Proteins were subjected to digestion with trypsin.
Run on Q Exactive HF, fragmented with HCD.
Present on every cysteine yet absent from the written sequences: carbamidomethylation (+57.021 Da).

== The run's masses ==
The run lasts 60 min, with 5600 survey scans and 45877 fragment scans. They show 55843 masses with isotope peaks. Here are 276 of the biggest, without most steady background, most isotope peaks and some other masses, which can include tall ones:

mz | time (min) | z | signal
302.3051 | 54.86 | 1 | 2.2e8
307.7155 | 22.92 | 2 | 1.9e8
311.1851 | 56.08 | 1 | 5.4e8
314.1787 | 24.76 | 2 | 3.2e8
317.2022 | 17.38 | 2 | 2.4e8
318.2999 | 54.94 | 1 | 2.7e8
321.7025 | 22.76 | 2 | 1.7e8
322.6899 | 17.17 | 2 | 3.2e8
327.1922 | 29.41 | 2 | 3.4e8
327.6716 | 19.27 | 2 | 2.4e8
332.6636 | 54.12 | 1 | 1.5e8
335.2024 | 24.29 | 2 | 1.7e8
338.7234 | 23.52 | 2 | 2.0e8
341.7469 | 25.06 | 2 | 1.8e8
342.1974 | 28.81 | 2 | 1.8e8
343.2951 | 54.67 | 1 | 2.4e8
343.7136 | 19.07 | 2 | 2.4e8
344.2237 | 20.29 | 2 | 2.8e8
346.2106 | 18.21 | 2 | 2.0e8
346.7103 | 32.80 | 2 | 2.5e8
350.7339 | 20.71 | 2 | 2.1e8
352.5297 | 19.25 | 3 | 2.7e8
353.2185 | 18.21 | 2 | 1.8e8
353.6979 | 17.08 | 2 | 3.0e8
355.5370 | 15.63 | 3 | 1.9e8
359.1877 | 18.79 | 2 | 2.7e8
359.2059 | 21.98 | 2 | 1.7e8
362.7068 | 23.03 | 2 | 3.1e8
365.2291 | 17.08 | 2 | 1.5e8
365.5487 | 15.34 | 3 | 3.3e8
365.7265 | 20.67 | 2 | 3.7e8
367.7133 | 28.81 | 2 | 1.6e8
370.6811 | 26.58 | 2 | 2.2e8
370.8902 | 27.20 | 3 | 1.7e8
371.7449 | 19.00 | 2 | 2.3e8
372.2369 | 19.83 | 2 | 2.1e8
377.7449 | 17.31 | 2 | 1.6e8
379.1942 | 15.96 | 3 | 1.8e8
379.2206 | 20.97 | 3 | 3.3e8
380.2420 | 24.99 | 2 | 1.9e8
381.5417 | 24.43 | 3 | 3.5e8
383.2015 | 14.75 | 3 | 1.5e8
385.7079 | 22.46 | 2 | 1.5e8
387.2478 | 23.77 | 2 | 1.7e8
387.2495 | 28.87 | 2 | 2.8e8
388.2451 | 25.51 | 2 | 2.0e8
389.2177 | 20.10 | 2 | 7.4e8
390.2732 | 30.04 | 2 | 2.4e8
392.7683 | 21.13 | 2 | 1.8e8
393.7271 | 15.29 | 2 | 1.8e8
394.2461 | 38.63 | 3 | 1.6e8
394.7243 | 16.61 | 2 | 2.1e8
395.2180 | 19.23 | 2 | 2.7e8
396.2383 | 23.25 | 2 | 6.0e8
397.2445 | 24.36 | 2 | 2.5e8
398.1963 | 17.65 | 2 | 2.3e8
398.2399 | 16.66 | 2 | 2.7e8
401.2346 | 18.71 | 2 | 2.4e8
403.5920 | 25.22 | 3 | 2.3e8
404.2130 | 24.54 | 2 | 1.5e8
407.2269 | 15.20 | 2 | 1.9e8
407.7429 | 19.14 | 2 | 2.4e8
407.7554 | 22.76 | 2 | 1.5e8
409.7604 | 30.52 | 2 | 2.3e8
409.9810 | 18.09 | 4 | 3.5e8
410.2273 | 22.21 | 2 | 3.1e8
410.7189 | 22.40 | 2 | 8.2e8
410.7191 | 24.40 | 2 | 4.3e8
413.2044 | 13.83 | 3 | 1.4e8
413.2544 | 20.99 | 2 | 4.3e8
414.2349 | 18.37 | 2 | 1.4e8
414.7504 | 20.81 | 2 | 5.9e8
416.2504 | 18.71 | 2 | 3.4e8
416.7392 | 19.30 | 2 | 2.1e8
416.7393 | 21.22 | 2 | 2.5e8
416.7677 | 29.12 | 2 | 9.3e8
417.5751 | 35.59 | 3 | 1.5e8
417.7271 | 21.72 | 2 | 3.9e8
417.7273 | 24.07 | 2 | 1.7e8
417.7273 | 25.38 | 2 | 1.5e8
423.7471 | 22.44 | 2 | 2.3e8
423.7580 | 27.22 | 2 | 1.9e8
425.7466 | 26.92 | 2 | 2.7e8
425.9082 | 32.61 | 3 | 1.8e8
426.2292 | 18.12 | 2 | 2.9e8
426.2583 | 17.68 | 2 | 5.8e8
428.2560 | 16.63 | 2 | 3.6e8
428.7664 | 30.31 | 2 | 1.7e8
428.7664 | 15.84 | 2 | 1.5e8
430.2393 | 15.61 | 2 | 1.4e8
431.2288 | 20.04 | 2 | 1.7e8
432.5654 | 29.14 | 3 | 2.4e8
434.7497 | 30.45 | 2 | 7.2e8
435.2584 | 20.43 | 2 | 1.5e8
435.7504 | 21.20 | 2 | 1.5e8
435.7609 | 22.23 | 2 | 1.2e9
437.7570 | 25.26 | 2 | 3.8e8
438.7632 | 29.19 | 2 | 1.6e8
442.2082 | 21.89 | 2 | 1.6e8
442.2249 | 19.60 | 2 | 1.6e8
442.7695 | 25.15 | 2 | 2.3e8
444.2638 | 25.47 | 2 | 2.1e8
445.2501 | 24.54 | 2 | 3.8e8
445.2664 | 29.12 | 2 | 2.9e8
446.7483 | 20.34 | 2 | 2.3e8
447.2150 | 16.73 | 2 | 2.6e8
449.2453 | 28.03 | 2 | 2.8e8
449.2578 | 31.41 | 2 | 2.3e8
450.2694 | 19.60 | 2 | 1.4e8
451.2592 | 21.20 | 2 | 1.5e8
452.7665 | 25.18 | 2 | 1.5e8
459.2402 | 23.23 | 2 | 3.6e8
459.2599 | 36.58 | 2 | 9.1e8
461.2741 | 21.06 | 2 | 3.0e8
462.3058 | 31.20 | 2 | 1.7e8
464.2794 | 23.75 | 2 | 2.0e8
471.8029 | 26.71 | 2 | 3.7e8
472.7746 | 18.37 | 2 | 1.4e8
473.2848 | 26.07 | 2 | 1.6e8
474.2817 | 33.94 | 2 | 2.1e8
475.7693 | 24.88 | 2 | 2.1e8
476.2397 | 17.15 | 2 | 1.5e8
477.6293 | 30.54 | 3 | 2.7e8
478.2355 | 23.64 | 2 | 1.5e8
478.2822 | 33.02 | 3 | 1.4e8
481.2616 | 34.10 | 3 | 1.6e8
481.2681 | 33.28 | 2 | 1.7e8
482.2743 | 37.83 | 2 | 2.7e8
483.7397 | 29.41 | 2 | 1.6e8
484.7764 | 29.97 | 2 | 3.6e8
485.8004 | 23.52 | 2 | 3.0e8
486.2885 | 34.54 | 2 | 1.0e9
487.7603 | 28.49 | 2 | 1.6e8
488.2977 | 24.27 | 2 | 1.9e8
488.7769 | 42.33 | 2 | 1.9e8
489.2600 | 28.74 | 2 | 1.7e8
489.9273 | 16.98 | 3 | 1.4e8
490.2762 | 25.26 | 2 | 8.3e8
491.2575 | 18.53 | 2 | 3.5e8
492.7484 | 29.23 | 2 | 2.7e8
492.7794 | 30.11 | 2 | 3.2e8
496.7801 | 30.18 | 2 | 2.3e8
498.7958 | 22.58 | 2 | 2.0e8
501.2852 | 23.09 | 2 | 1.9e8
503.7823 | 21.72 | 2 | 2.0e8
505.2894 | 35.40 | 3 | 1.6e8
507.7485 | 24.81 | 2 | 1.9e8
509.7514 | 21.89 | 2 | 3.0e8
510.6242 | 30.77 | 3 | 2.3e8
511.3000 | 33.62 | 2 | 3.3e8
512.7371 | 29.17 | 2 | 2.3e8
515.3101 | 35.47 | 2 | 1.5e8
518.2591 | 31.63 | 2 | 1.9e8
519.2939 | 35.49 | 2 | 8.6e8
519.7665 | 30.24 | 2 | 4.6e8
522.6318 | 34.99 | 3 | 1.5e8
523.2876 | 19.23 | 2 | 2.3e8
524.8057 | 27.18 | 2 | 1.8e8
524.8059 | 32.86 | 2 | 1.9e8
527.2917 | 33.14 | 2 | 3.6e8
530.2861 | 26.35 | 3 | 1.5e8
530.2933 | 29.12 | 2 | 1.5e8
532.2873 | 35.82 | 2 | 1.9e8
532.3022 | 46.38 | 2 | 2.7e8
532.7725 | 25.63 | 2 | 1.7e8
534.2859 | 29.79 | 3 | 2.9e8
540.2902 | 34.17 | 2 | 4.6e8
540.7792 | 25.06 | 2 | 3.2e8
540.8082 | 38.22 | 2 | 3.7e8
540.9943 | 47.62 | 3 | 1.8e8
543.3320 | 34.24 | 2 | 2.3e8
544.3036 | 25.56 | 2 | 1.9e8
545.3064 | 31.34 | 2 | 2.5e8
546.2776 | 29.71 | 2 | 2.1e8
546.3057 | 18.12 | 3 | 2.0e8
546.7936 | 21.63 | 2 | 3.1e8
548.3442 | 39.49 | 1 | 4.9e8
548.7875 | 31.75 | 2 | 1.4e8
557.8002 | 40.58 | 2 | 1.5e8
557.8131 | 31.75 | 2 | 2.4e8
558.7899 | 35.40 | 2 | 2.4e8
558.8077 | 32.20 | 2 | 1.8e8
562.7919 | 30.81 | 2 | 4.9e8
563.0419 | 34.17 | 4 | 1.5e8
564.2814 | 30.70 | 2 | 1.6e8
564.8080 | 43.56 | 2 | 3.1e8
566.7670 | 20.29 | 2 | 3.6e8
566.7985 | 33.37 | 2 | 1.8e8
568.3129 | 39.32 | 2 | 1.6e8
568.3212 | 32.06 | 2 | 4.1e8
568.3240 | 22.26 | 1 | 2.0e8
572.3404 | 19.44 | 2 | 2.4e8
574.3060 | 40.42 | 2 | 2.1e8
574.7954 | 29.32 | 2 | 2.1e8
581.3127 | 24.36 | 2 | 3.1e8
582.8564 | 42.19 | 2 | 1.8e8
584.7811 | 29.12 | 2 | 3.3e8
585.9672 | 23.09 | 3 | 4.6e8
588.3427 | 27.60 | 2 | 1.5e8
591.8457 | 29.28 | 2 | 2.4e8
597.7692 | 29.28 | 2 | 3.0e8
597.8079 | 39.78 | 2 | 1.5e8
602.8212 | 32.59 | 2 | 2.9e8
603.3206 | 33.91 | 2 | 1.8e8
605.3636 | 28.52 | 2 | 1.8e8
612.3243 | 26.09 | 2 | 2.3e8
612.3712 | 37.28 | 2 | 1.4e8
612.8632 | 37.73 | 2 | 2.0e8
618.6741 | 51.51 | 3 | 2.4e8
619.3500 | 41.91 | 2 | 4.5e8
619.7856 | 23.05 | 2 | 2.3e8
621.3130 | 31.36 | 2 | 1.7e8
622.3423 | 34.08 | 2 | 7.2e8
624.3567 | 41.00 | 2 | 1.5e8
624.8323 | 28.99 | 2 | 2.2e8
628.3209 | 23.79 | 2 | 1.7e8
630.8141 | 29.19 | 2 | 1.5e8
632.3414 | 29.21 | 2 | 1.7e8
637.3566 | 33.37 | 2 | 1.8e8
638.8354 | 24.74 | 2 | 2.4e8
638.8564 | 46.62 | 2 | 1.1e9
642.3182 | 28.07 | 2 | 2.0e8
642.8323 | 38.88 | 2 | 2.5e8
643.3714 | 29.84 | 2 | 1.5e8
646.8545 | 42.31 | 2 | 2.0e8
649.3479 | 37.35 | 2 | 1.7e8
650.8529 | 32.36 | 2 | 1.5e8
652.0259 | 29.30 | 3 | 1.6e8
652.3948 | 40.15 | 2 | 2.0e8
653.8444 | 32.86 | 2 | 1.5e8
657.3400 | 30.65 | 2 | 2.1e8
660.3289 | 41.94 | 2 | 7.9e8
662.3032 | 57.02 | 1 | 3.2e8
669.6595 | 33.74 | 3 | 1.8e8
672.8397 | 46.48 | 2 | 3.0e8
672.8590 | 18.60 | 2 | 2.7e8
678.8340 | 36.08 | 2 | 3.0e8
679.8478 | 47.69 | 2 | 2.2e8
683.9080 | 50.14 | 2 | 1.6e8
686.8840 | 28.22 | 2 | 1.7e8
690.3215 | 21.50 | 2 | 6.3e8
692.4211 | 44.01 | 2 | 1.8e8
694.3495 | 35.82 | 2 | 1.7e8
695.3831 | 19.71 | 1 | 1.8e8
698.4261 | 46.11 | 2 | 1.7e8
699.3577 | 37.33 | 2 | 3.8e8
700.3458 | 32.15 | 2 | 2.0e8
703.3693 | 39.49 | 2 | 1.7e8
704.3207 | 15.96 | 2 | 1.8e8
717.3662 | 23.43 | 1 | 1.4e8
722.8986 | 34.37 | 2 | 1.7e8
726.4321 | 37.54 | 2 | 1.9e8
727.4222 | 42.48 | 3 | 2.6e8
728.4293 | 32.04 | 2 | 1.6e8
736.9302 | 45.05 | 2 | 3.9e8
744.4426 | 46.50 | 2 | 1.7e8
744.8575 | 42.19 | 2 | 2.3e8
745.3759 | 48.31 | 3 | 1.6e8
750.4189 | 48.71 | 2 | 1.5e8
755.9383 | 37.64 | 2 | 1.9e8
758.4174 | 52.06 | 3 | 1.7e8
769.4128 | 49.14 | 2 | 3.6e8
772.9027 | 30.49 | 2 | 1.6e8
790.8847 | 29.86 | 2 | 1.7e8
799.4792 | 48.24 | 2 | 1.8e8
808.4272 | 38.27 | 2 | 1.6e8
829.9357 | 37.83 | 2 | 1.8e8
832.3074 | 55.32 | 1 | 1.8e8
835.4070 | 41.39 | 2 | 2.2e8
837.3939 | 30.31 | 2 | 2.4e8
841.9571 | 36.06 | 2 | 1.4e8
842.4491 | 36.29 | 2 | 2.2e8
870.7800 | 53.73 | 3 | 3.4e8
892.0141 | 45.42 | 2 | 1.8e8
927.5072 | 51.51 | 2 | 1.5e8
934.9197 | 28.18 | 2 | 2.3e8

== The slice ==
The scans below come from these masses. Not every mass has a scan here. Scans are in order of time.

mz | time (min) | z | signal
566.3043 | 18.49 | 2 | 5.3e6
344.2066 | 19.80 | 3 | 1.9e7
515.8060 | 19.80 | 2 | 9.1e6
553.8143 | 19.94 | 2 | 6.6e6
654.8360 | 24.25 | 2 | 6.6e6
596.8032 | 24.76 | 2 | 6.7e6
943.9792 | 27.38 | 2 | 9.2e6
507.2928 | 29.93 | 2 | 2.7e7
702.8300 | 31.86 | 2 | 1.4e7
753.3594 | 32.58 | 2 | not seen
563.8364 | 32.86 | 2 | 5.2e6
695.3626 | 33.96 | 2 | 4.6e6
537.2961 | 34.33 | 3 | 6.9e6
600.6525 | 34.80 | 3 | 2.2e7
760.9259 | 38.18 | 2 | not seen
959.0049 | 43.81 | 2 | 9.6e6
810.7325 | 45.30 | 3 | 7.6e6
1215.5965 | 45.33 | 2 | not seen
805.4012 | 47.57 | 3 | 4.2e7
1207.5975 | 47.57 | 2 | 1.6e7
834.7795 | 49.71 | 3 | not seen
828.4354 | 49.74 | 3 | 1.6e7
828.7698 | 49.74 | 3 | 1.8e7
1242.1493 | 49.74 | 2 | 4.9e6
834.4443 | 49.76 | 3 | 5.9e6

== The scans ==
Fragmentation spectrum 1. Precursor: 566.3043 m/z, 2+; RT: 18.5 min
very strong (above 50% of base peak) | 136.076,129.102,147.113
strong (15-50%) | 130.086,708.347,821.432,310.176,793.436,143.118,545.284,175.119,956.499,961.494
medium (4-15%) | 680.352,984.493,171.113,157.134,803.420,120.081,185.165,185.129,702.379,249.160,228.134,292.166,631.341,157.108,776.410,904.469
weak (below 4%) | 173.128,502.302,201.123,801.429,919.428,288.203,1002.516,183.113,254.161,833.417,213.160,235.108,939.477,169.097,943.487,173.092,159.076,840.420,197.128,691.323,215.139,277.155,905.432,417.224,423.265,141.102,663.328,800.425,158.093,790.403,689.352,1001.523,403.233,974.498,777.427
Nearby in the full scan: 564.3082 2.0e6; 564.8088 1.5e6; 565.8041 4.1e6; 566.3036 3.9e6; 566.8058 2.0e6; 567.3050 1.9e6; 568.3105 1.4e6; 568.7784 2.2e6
Suggested sequence: AVGTTAEVIDR
Chance of being right: 99%
Assignments: a2 = 143.12, y1-H2O = 157.11, y1-NH3 = 158.09, b2 = 171.11, y1 = 175.12, b3 = 228.13, y3 = 403.23, y4 = 502.30, y5 = 631.34, y6 = 702.38, y7 = 803.42, y8 = 904.47, b10-H2O = 939.48, y9-H2O = 943.49, y9 = 961.49
Further peaks fit a co-eluting peptide: RPYQYLYK (2+), giving y1 = 147.11, b2 = 254.16, y2 = 310.18, b3 = 417.22, b4 = 545.28, b5 = 708.35, b6 = 821.43, y7 = 974.50, b7 = 984.49

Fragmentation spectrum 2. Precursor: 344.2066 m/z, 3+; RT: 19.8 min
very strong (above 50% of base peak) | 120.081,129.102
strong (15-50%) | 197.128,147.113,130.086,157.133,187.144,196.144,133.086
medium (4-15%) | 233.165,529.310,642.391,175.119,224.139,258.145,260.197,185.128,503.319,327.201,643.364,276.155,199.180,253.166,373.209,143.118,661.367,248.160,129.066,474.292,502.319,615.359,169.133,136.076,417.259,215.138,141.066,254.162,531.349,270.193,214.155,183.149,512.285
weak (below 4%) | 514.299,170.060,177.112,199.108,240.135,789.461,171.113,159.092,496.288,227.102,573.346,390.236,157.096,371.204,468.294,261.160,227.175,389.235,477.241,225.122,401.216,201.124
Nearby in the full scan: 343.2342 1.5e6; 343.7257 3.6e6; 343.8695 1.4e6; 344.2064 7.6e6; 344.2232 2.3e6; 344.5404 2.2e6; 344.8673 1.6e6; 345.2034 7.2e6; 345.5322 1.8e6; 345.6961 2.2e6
Suggested sequence: QLFIRPEK
Chance of being right: 99%
Assignments: immonium F = 120.08, y1-H2O = 129.10, y1-NH3 = 130.09, y1 = 147.11, a2 = 214.16, b2-H2O = 224.14, b2-NH3 = 225.12, y2-H2O = 258.15, y2 = 276.16, b3-H2O = 371.20, y3 = 373.21, internal FIR = 417.26, internal IRPE = 496.29, y4-NH3 = 512.29, y4 = 529.31, y5 = 642.39, y6 = 789.46

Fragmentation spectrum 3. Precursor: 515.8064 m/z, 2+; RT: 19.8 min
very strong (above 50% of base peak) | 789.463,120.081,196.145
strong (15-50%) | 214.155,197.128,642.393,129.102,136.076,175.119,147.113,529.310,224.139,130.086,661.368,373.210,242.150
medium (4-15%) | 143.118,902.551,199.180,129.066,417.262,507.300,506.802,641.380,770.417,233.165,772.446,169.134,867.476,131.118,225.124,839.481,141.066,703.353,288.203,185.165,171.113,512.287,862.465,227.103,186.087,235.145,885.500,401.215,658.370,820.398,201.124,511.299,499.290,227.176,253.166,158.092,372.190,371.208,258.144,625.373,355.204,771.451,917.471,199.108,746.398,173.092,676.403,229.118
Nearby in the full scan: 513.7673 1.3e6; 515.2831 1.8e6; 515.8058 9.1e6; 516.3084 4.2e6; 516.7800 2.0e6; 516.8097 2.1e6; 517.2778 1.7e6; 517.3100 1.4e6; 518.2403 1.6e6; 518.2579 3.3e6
The same neutral mass as scan 2, in a different charge state and at about the same time. Shared peaks include scan 2's y1, y3, y4, y5 and y6.
Suggested sequence: QLFIRPEK
Chance of being right: 99%
Assignments: immonium F = 120.08, y1-H2O = 129.10, y1-NH3 = 130.09, y1 = 147.11, internal PE-CO = 199.11, a2 = 214.16, b2-H2O = 224.14, b2-NH3 = 225.12, internal PE = 227.10, b2 = 242.15, y2-H2O = 258.14, b3-H2O = 371.21, b3-NH3 = 372.19, y3 = 373.21, internal FIR = 417.26, parent-H2O 2+ = 506.80, parent-H2O 2+ isotope = 507.30, y4-H2O = 511.30, y4-NH3 = 512.29, y4 = 529.31, y5-NH3 = 625.37, b5-NH3 = 641.38, y5 = 642.39, y6-H2O = 771.45, y6 = 789.46, b7-NH3 = 867.48, y7 = 902.55

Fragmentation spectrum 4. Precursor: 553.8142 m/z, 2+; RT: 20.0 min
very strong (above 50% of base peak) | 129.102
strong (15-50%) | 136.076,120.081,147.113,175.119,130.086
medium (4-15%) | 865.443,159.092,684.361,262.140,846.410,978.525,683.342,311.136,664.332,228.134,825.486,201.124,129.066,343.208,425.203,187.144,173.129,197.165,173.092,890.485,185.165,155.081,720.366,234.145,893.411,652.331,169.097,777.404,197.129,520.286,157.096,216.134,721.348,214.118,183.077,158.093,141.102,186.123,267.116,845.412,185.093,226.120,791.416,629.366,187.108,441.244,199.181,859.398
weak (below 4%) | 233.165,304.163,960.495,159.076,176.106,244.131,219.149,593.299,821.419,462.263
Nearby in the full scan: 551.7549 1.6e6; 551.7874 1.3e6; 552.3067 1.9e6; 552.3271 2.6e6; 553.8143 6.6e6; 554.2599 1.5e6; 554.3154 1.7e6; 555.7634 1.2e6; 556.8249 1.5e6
Suggested sequence: KLNVNLYDK
Chance of being right: 99%
Assignments: y1-H2O = 129.10, y1-NH3 = 130.09, immonium Y = 136.08, y1 = 147.11, b4-H2O 2+ = 219.15, y2-H2O = 244.13, y2 = 262.14, y3 = 425.20, internal LNVN = 441.24, y5 = 652.33, y7 = 865.44, y8 = 978.53

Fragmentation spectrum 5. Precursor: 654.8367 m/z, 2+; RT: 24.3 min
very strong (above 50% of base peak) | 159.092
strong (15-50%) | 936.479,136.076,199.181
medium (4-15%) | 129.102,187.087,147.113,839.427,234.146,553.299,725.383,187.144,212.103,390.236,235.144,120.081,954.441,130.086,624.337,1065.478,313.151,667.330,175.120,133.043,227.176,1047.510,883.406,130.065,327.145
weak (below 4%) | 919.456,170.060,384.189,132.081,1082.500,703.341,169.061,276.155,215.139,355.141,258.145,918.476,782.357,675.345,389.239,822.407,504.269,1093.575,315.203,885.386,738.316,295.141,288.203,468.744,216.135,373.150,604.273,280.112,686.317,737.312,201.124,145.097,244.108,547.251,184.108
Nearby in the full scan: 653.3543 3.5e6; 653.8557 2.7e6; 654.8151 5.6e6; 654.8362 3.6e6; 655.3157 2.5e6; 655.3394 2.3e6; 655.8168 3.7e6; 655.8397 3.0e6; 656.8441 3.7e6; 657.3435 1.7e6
Suggested sequence: LIQATDYDIEK
Chance of being right: 99%
Assignments: y1-H2O = 129.10, y1-NH3 = 130.09, immonium Y = 136.08, y1 = 147.11, a2 = 199.18, b2 = 227.18, y2-H2O = 258.15, y2 = 276.16, y3 = 389.24, y4 = 504.27, b6-H2O = 624.34, y5 = 667.33, y6 = 782.36, y7 = 883.41, y8 = 954.44, y9-NH3 = 1065.48, y9 = 1082.50
Further peaks fit a co-eluting peptide: EGWPNTAYGVSK (2+), giving y2 = 234.15, b3 = 373.15, y4 = 390.24, y5 = 553.30, y7 = 725.38, y8 = 839.43, y9 = 936.48

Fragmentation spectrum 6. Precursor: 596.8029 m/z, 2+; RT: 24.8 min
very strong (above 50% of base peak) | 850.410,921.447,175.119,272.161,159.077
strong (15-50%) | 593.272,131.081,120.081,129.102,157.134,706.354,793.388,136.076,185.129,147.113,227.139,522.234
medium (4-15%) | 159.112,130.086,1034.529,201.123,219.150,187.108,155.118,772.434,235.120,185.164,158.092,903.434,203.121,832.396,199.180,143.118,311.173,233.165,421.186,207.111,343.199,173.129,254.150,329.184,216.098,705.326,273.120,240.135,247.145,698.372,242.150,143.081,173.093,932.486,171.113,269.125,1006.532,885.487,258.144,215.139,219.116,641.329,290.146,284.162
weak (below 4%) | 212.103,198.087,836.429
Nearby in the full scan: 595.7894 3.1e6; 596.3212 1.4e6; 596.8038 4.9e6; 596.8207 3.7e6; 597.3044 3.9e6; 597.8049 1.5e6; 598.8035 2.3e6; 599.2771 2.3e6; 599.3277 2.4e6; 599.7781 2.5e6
Suggested sequence: SALAGSIATMDR
Chance of being right: 99%
Assignments: a2 = 131.08, internal AL-CO = 157.13, y1-NH3 = 158.09, b2 = 159.08, internal AT = 173.09, internal SI-CO = 173.13, y1 = 175.12, internal AL = 185.13, internal AGS-H2O = 198.09, internal SI = 201.12, internal AGS = 216.10, internal GSI-H2O = 240.14, internal LAG = 242.15, b3-H2O = 254.15, internal GSI = 258.14, b3 = 272.16, y2-NH3 = 273.12, y2 = 290.15, internal LAGS = 329.18, b4 = 343.20, y3 = 421.19, y4 = 522.23, y5 = 593.27, y6 = 706.35, y7 = 793.39, y8-H2O = 832.40, y8 = 850.41, y9-H2O = 903.43, y9 = 921.45, y10 = 1034.53

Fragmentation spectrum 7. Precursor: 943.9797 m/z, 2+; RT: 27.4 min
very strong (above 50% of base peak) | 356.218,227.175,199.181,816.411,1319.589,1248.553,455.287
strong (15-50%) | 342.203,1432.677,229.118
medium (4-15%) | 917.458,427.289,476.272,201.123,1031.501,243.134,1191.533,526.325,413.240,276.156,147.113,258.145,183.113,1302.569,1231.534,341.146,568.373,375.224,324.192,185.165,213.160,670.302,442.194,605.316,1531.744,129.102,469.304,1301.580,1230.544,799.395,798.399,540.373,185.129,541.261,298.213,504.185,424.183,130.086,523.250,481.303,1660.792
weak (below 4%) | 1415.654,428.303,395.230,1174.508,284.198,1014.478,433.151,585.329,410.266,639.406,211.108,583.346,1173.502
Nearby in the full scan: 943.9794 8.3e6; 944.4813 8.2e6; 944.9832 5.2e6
Suggested sequence: no peptide assigned

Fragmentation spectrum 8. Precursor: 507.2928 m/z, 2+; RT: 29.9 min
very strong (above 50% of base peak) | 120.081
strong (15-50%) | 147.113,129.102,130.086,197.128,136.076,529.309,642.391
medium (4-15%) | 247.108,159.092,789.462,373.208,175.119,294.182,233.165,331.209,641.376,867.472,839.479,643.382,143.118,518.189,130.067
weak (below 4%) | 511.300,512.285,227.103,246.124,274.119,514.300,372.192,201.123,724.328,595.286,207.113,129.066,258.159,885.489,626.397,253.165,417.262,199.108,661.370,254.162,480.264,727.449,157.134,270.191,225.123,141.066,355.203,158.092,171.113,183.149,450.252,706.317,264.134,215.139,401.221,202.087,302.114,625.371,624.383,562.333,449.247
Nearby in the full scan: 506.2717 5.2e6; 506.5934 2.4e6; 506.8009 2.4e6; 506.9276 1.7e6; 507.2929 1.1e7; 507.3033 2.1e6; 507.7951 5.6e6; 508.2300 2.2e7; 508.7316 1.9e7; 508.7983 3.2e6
Against scan 2, the neutral mass is about 17.03 Da lighter. Recurring here: that scan's y1, y3, y4, y5 and y6.
Suggested sequence: [Gln->pyro-Glu]-QLFIRPEK
Chance of being right: 99%
Assignments: immonium F = 120.08, y1-H2O = 129.10, y1-NH3 = 130.09, y1 = 147.11, a2 = 197.13, internal PE-CO = 199.11, b2-H2O = 207.11, b2 = 225.12, internal PE = 227.10, internal RP = 254.16, internal IR = 270.19, b3 = 372.19, y3 = 373.21, internal FIR = 417.26, y4-H2O = 511.30, y4-NH3 = 512.29, y4 = 529.31, y5-H2O = 624.38, y5-NH3 = 625.37, b5 = 641.38, y5 = 642.39, y6 = 789.46, a7 = 839.48, b7 = 867.47

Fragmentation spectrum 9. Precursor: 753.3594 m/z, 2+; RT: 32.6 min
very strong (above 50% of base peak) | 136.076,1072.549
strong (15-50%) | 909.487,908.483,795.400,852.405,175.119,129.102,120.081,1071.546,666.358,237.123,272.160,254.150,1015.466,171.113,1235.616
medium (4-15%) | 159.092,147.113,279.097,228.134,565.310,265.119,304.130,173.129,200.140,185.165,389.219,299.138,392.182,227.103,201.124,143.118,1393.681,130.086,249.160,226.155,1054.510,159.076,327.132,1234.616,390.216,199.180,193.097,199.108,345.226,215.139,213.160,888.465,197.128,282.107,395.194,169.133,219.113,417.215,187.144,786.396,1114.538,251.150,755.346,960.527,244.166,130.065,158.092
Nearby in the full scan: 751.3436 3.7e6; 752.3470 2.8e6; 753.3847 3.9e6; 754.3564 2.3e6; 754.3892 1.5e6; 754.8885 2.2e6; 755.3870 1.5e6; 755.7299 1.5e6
Suggested sequence: YDLVYPYAVSCR
Chance of being right: 99%
Assignments: immonium Y = 136.08, y1-NH3 = 158.09, y1 = 175.12, b2 = 279.10, b3 = 392.18, y6 = 755.35, y7 = 852.41, y8 = 1015.47, y9 = 1114.54

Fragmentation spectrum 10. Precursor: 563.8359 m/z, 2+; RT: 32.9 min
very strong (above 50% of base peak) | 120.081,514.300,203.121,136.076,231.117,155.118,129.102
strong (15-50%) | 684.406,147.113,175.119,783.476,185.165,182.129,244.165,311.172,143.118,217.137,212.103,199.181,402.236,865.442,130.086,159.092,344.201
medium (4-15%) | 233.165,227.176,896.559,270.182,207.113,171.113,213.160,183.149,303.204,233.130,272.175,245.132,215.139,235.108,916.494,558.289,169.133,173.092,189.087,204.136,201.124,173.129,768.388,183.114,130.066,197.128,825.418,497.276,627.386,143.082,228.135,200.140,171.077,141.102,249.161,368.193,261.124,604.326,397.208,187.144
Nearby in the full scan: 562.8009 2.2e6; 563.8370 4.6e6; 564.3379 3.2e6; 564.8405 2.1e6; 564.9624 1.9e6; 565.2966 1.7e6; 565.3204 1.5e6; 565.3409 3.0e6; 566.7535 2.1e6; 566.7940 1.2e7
Suggested sequence: VMIVGIPNVGK
Chance of being right: 99%
Assignments: y1-H2O = 129.10, y1-NH3 = 130.09, y1 = 147.11, a2 = 203.12, y2 = 204.14, b2 = 231.12, internal IVG = 270.18, y3 = 303.20, internal PNV = 311.17, b3 = 344.20, internal PNVG = 368.19, y5-NH3 = 497.28, y5 = 514.30, y6 = 627.39, y7 = 684.41, y8 = 783.48, y9 = 896.56

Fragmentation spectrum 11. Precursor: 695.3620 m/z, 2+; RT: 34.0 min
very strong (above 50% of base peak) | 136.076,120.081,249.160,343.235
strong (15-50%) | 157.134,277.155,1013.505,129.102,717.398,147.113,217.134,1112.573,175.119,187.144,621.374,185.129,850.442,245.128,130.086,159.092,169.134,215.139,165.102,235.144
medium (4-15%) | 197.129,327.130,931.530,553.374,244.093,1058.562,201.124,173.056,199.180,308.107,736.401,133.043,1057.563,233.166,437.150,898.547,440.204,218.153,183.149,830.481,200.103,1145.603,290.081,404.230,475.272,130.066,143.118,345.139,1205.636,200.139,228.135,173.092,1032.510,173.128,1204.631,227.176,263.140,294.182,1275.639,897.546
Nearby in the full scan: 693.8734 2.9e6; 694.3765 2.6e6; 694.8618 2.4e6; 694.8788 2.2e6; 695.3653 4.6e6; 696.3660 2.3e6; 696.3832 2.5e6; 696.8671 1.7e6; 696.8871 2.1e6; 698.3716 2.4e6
Suggested sequence: LYVYNDGYLLR via the M+1 peak
Chance of being right: 90%
Assignments: immonium Y = 136.08, y1 = 175.12, a2 = 249.16, b2 = 277.16, y5 = 621.37, y6 = 736.40, y7 = 850.44, y8 = 1013.51, y9 = 1112.57, y10 = 1275.64

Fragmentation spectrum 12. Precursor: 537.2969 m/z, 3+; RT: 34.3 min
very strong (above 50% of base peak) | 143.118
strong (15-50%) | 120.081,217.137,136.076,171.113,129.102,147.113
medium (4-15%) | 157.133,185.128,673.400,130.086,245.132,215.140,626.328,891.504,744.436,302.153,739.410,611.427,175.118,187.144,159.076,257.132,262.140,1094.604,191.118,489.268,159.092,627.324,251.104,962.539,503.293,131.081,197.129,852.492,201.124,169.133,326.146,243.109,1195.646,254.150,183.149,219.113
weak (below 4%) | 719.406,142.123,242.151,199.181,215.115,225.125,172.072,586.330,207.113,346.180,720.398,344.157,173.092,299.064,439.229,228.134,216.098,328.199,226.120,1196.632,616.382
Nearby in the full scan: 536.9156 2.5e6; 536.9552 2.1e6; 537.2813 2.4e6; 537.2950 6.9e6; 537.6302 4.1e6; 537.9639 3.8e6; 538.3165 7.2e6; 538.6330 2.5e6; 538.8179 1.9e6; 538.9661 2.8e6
Suggested sequence: GIMLTGGGALLHNLDK
Chance of being right: 99%
Assignments: y1-H2O = 129.10, y1-NH3 = 130.09, a2 = 143.12, y1 = 147.11, b2 = 171.11, internal GGG = 172.07, internal TGG = 216.10, internal GAL = 242.15, internal GGGA = 243.11, y2 = 262.14, b3 = 302.15, internal MLT = 346.18, y4 = 489.27, y5 = 626.33, y6 = 739.41, y7 = 852.49, y9-H2O = 962.54, y11 = 1094.60, y12 = 1195.65

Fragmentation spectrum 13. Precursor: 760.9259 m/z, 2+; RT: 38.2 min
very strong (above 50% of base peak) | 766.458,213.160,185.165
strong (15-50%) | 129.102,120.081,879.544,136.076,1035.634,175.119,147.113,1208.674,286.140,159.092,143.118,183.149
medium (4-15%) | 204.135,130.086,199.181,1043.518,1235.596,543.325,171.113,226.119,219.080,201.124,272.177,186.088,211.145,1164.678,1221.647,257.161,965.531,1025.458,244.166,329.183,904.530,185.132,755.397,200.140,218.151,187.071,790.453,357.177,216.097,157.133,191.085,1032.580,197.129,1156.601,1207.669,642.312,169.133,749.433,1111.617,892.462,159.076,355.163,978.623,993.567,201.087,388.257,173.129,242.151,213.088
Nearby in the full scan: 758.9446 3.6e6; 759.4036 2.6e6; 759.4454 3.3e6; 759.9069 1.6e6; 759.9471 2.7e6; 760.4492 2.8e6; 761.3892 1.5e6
Suggested sequence: GLDAEGVLPGPLNLR
Chance of being right: 99%
Assignments: a2 = 143.12, b2 = 171.11, y1 = 175.12, b3 = 286.14, a4 = 329.18, b4 = 357.18, b7 = 642.31, y7-NH3 = 749.43, b8 = 755.40, y7 = 766.46, y8 = 879.54, y10 = 1035.63, y11 = 1164.68

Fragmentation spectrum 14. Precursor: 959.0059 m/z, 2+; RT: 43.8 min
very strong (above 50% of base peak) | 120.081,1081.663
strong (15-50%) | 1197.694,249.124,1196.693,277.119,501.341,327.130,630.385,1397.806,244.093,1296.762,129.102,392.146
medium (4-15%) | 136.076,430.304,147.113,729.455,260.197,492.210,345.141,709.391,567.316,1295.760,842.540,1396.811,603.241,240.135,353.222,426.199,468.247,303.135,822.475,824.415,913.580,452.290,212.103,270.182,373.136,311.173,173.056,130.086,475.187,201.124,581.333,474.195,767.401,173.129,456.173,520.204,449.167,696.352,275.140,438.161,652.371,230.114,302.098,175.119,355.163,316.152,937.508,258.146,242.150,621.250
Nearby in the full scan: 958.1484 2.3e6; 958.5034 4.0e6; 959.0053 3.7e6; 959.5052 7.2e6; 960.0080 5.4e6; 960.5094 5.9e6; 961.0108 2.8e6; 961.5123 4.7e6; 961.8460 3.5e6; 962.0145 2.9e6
Suggested sequence: FEDGATVDPAALVEAGILK via the M+1 peak
Chance of being right: 99%
Assignments: immonium F = 120.08, y1-H2O = 129.10, y1-NH3 = 130.09, y1 = 147.11, internal DG = 173.06, internal TV-CO = 173.13, internal TV = 201.12, internal GAT-H2O = 212.10, internal GAT = 230.11, internal PAA = 240.14, internal AGI = 242.15, internal DGA = 244.09, a2 = 249.12, y2 = 260.20, b2 = 277.12, internal EDG = 302.10, internal TVD = 316.15, internal DGAT = 345.14, internal PAAL = 353.22, internal DPAA = 355.16, internal EDGA = 373.14, b3 = 392.15, y4 = 430.30, b4 = 449.17, internal PAALV = 452.29, a5 = 492.21, y5 = 501.34, b5 = 520.20, internal PAALVE = 581.33, b6-H2O = 603.24, b6 = 621.25, y6 = 630.39, y7 = 729.46, y8 = 842.54, y9 = 913.58, y11 = 1081.66, y12 = 1196.69, y12 isotope = 1197.69, y13 = 1295.76, y13 isotope = 1296.76, y14 = 1396.81, y14 isotope = 1397.81

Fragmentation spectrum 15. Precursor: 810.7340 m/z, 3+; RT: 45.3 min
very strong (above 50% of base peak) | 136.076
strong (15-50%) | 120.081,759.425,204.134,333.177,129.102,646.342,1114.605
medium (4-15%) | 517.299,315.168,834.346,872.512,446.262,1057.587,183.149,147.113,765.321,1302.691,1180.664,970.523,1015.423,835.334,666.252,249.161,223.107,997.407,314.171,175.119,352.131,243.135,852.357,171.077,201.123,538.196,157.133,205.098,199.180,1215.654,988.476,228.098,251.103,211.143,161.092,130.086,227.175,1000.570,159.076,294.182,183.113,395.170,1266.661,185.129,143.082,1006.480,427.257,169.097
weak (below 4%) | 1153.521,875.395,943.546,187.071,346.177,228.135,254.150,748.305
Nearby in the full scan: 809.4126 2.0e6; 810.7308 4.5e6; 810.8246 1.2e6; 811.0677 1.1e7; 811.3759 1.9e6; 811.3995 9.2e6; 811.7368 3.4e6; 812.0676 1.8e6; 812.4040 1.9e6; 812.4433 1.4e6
Suggested sequence: FGM[Oxidation]ADQVSYISTGGGALLEAIEGK
Chance of being right: 99%
Assignments: immonium F = 120.08, y1-H2O = 129.10, y1-NH3 = 130.09, immonium Y = 136.08, y1 = 147.11, internal AL-CO = 157.13, internal TG = 159.08, internal IS-H2O = 183.11, internal AL = 185.13, internal AD = 187.07, internal LL-CO = 199.18, internal IS = 201.12, y2 = 204.13, b2 = 205.10, internal SY-CO = 223.11, internal LL = 227.18, internal QV = 228.14, internal LE = 243.14, internal SY = 251.10, internal LEA = 314.17, y3-H2O = 315.17, y3 = 333.18, b3 = 352.13, internal ALLE = 427.26, y4 = 446.26, y5 = 517.30, b5 = 538.20, y6 = 646.34, b6 = 666.25, b7-NH3 = 748.31, y7 = 759.43, b7 = 765.32, b8-H2O = 834.35, b8-NH3 = 835.33, b8 = 852.36, y8 = 872.51, y9 = 943.55, b9-H2O = 997.41, y10 = 1000.57, b9 = 1015.42, y11 = 1057.59, y12 = 1114.61, y13 = 1215.65, y14 = 1302.69

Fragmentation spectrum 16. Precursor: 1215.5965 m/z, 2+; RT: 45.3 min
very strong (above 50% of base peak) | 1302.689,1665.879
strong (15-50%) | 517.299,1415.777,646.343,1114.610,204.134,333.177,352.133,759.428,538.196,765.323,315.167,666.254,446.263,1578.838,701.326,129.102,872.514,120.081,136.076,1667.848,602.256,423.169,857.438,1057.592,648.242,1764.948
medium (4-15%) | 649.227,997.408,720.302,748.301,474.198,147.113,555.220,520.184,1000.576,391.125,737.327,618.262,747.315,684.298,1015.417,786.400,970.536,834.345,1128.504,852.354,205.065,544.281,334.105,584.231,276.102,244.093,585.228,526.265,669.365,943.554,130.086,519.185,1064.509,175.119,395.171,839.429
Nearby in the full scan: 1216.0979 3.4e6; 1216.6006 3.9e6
Same neutral mass as scan 15, in a different charge state and at about the same time. Recurring here: scan 15's y6, y7, y8, y9, y10, y11, y12 and y14.
Suggested sequence: FGM[Oxidation]ADQVSYISTGGGALLEAIEGK
Chance of being right: 99%
Assignments: immonium F = 120.08, y1-H2O = 129.10, y1-NH3 = 130.09, immonium Y = 136.08, y1 = 147.11, y2 = 204.13, internal GM[Oxidation] = 205.07, internal DQ = 244.09, internal GM[Oxidation]A = 276.10, y3-H2O = 315.17, y3 = 333.18, internal M[Oxidation]AD = 334.11, b3 = 352.13, internal GM[Oxidation]AD = 391.13, b4 = 423.17, y4 = 446.26, b5-CH4SO = 474.20, y5 = 517.30, b5-H2O = 520.18, b5 = 538.20, b6-CH4SO = 602.26, y6 = 646.34, b6-H2O = 648.24, b6-NH3 = 649.23, b6 = 666.25, b7-CH4SO = 701.33, a7 = 737.33, b7-H2O = 747.32, b7-NH3 = 748.30, y7 = 759.43, b7 = 765.32, b8-H2O = 834.35, b8 = 852.35, y8 = 872.51, y9 = 943.55, b9-H2O = 997.41, y10 = 1000.58, b9 = 1015.42, y11 = 1057.59, b10-CH4SO = 1064.51, y12 = 1114.61, b10 = 1128.50, y14 = 1302.69, y15 = 1415.78, y16 = 1578.84, y17 = 1665.88, y18 = 1764.95

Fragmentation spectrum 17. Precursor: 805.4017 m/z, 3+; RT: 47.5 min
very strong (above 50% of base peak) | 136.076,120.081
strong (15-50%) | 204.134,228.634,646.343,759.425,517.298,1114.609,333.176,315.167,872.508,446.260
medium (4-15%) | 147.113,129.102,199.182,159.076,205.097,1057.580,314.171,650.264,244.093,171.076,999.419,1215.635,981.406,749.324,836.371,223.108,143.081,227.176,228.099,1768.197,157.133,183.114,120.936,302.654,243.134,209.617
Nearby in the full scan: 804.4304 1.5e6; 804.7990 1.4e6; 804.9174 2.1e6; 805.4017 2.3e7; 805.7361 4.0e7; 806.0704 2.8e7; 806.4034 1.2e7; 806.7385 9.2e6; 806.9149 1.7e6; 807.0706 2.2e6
Compared with scan 16, this peptide measures about 16.00 Da lighter. The peaks in common include scan 16's y3, y4, y5, y6, y7, y8, y11 and y12. Moved by the same mass: scan 16's b6 to 650.26, b7 to 749.32, b9 to 999.42.
Suggested sequence: FGMADQVSYISTGGGALLEAIEGK
Chance of being right: 99%
Assignments: immonium F = 120.08, y1-H2O = 129.10, immonium Y = 136.08, y1 = 147.11, internal TG = 159.08, internal LL-CO = 199.18, y2 = 204.13, b2 = 205.10, internal LL = 227.18, internal LE = 243.13, internal DQ = 244.09, internal LEA = 314.17, y3-H2O = 315.17, y3 = 333.18, y4 = 446.26, y5 = 517.30, y6 = 646.34, b6 = 650.26, b7 = 749.32, y7 = 759.43, y8 = 872.51, b9-H2O = 981.41, b9 = 999.42, y11 = 1057.58, y12 = 1114.61

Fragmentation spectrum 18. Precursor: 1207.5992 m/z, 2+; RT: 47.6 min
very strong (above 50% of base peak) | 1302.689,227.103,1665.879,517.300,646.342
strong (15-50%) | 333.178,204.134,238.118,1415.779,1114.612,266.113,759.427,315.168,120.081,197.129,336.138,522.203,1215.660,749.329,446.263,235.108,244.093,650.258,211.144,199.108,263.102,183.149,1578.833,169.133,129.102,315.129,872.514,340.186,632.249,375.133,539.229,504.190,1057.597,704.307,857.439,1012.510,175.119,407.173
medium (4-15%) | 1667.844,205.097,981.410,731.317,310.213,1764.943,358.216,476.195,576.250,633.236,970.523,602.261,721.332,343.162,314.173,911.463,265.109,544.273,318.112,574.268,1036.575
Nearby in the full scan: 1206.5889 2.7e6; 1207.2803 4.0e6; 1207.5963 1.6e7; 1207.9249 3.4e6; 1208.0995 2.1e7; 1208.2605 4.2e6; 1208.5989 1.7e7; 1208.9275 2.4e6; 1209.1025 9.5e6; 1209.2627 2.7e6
Same neutral mass as scan 17, in a different charge state and at about the same time. The peaks in common include scan 17's y3, y4, y5, y6, y7, y8, y11 and y12.
Suggested sequence: FGMADQVSYISTGGGALLEAIEGK
Chance of being right: 99%
Assignments: immonium F = 120.08, y1-H2O = 129.10, y2 = 204.13, b2 = 205.10, internal DQ = 244.09, internal LEA = 314.17, internal ADQ = 315.13, y3-H2O = 315.17, internal MAD = 318.11, y3 = 333.18, b3 = 336.14, internal DQV = 343.16, internal GMAD = 375.13, b4 = 407.17, y4 = 446.26, b5-H2O = 504.19, y5 = 517.30, b5 = 522.20, b6-H2O = 632.25, b6-NH3 = 633.24, y6 = 646.34, b6 = 650.26, a7 = 721.33, b7-H2O = 731.32, b7 = 749.33, y7 = 759.43, y8 = 872.51, b9-H2O = 981.41, y11 = 1057.60, y12 = 1114.61, y13 = 1215.66, y14 = 1302.69, y15 = 1415.78, y16 = 1578.83, y17 = 1665.88, y18 = 1764.94

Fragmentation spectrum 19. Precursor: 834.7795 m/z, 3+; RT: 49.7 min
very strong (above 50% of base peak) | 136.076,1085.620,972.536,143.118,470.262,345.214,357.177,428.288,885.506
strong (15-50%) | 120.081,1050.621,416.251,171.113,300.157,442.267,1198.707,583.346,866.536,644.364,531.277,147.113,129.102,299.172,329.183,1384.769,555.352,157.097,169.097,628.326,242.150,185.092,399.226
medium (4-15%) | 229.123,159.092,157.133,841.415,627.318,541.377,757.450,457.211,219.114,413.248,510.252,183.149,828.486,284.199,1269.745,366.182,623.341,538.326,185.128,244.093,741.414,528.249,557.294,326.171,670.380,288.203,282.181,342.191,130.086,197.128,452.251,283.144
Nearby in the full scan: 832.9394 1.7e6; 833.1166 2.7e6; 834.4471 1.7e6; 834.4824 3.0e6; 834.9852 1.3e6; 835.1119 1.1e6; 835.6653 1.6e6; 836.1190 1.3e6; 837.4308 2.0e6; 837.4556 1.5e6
Suggested sequence: GIQPMLDAVVDYM[Oxidation]PSPLDIPAIK via the M+3 peak
Chance of being right: 45%
Not ruled out: GIQPM[Oxidation]LDAVVDYMPSPLDIPAIK via the M+3 peak, 30%; GIQ[Deamidated]PMLDAVVDYM[Oxidation]PSPLDIPAIK via the M+2 peak, 10%
Assignments, taking the likeliest candidate: y1-H2O = 129.10, y1-NH3 = 130.09, immonium Y = 136.08, a2 = 143.12, y1 = 147.11, b2 = 171.11, internal IPA = 282.18, b3 = 299.17, internal LDA = 300.16, internal PLD = 326.17, internal LDAV = 399.23, y4 = 428.29, internal PMLD = 457.21, internal PMLDA = 528.25, y5 = 541.38, internal PSPLDI = 623.34, internal PMLDAV = 627.32, internal PMLDAV isotope = 628.33, y8 = 866.54, y10 = 1050.62

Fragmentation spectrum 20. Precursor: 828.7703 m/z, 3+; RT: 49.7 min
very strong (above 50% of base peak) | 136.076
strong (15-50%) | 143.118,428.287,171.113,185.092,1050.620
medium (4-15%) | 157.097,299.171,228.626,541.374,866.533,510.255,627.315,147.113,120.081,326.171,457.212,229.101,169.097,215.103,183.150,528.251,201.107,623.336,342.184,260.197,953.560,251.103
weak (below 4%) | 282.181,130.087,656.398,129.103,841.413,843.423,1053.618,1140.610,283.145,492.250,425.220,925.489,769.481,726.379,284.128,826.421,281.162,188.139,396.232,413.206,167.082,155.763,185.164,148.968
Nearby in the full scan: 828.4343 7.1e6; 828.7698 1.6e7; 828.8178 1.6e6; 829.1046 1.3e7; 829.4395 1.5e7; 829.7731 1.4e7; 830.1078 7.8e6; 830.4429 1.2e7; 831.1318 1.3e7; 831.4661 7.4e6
Suggested sequence: GIQPMLDAVVDYMPSPLDIPAIK via the M+1 peak
Chance of being right: 99%
Assignments: y1-H2O = 129.10, y1-NH3 = 130.09, immonium Y = 136.08, a2 = 143.12, y1 = 147.11, internal PS-CO = 157.10, internal PS-H2O = 167.08, internal PA = 169.10, b2 = 171.11, internal PS = 185.09, internal PM-CO = 201.11, internal VD = 215.10, internal PM = 229.10, y2 = 260.20, b3-H2O = 281.16, internal IPA = 282.18, b3 = 299.17, internal PLD = 326.17, internal PML = 342.18, internal SPLD = 413.21, y4 = 428.29, internal PMLD = 457.21, internal PSPLD = 510.26, internal PMLDA = 528.25, y5 = 541.37, internal PMLDAV = 627.32, y6 = 656.40, y7 = 769.48, b8 = 826.42, y8 = 866.53, b9 = 925.49, y9 = 953.56, y10 = 1050.62

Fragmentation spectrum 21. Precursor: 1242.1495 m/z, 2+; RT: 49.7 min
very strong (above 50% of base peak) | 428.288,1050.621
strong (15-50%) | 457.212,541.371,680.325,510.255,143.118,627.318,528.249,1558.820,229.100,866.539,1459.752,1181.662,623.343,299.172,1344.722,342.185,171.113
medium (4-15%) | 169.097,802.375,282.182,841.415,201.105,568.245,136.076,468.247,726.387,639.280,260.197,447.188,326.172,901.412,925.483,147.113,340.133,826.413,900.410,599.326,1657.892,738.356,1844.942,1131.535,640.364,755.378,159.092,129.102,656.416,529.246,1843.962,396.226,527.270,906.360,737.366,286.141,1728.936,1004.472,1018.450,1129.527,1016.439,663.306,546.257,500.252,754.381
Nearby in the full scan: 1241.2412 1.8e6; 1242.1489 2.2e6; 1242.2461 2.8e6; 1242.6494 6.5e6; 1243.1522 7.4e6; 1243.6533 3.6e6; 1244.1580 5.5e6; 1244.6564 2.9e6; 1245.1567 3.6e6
Suggested sequence: GIQPMLDAVVDYMPSPLDIPAIK
Chance of being right: 99%
Assignments: y1-H2O = 129.10, immonium Y = 136.08, a2 = 143.12, y1 = 147.11, internal PA = 169.10, b2 = 171.11, internal PM-CO = 201.11, internal PM = 229.10, y2 = 260.20, internal IPA = 282.18, internal DAV = 286.14, b3 = 299.17, internal PLD = 326.17, internal PML = 342.19, b4 = 396.23, y4 = 428.29, internal PMLD = 457.21, internal PSPLD = 510.26, b5 = 527.27, internal PMLDA = 528.25, y5 = 541.37, internal PSPLDI = 623.34, internal PMLDAV = 627.32, b7-H2O = 737.37, b7-NH3 = 738.36, b7 = 755.38, b8 = 826.41, y8 = 866.54, b9 = 925.48, y10 = 1050.62, y11 = 1181.66, y12 = 1344.72, y13 = 1459.75, y14 = 1558.82, y15 = 1657.89, y16 = 1728.94, y17 = 1843.96

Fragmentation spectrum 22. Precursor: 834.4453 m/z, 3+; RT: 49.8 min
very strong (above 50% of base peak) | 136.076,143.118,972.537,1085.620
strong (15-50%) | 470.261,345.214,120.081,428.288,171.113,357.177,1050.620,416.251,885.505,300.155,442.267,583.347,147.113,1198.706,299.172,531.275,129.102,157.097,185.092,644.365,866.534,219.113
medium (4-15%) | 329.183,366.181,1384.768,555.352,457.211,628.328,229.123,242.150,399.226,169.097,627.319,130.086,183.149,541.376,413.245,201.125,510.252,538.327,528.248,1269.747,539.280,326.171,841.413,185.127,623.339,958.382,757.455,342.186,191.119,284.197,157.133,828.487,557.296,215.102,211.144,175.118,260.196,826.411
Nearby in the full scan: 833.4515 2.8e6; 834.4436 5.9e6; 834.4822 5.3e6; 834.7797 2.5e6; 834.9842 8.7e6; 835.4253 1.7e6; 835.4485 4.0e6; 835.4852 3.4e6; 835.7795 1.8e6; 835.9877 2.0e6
Suggested sequence: GIQPMLDAVVDYM[Oxidation]PSPLDIPAIK via the M+2 peak
Chance of being right: 85%
Assignments: y1-H2O = 129.10, y1-NH3 = 130.09, immonium Y = 136.08, a2 = 143.12, y1 = 147.11, b2 = 171.11, y2 = 260.20, b3 = 299.17, internal LDA = 300.16, internal PLD = 326.17, internal PML = 342.19, internal LDAV = 399.23, y4 = 428.29, internal PMLD = 457.21, internal PSPLD = 510.25, internal PMLDA = 528.25, y5 = 541.38, internal PSPLDI = 623.34, internal PMLDAV = 627.32, b8 = 826.41, y8 = 866.53, y10 = 1050.62

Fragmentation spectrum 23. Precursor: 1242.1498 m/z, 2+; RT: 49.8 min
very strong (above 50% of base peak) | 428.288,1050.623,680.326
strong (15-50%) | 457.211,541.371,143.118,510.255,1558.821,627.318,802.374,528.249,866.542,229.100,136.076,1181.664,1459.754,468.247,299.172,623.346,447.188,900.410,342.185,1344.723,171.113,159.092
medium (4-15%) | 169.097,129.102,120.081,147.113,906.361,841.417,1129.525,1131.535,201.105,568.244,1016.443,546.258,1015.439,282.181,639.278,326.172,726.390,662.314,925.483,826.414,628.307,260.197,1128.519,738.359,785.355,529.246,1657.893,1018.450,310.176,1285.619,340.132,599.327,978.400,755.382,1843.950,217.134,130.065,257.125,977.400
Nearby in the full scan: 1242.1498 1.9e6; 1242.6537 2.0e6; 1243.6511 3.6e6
Same precursor as scan 21 and at about the same time. Shared peaks include scan 21's y8, y10, y11, y12, y13, y14, y15 and y17.
Suggested sequence: GIQPMLDAVVDYMPSPLDIPAIK
Chance of being right: 99%
Assignments: y1-H2O = 129.10, immonium Y = 136.08, a2 = 143.12, y1 = 147.11, internal PA = 169.10, b2 = 171.11, internal PM-CO = 201.11, internal PM = 229.10, y2 = 260.20, internal IPA = 282.18, b3 = 299.17, internal PLD = 326.17, internal PML = 342.19, y4 = 428.29, internal PMLD = 457.21, internal PSPLD = 510.26, internal PMLDA = 528.25, y5 = 541.37, internal PSPLDI = 623.35, internal PMLDAV = 627.32, b7 = 755.38, b8 = 826.41, y8 = 866.54, b9 = 925.48, y10 = 1050.62, y11 = 1181.66, b12-NH3 = 1285.62, y12 = 1344.72, y13 = 1459.75, y14 = 1558.82, y15 = 1657.89, y17 = 1843.95

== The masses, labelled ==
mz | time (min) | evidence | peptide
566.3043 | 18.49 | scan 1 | AVGTTAEVIDR
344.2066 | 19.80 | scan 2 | QLFIRPEK
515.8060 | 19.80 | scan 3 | QLFIRPEK
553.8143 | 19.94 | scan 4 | KLNVNLYDK
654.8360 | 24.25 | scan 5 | LIQATDYDIEK
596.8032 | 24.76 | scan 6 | SALAGSIATMDR
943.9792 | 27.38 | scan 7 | unlabelled
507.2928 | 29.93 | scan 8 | [Gln->pyro-Glu]-QLFIRPEK
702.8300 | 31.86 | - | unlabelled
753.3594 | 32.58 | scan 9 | YDLVYPYAVSCR
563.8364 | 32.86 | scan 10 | VMIVGIPNVGK
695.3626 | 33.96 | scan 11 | LYVYNDGYLLR via the M+1 peak
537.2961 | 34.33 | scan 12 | GIMLTGGGALLHNLDK
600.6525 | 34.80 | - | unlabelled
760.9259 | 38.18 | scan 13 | GLDAEGVLPGPLNLR
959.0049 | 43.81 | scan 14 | FEDGATVDPAALVEAGILK via the M+1 peak
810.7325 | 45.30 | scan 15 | FGM[Oxidation]ADQVSYISTGGGALLEAIEGK
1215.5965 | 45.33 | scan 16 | FGM[Oxidation]ADQVSYISTGGGALLEAIEGK
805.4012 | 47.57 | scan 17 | FGMADQVSYISTGGGALLEAIEGK
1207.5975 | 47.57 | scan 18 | FGMADQVSYISTGGGALLEAIEGK
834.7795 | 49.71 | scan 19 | GIQPMLDAVVDYM[Oxidation]PSPLDIPAIK via the M+3 peak (modification uncertain)
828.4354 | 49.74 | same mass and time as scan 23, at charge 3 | GIQPMLDAVVDYMPSPLDIPAIK
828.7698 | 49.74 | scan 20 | GIQPMLDAVVDYMPSPLDIPAIK via the M+1 peak
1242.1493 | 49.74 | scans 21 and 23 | GIQPMLDAVVDYMPSPLDIPAIK
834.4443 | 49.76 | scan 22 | GIQPMLDAVVDYM[Oxidation]PSPLDIPAIK via the M+2 peak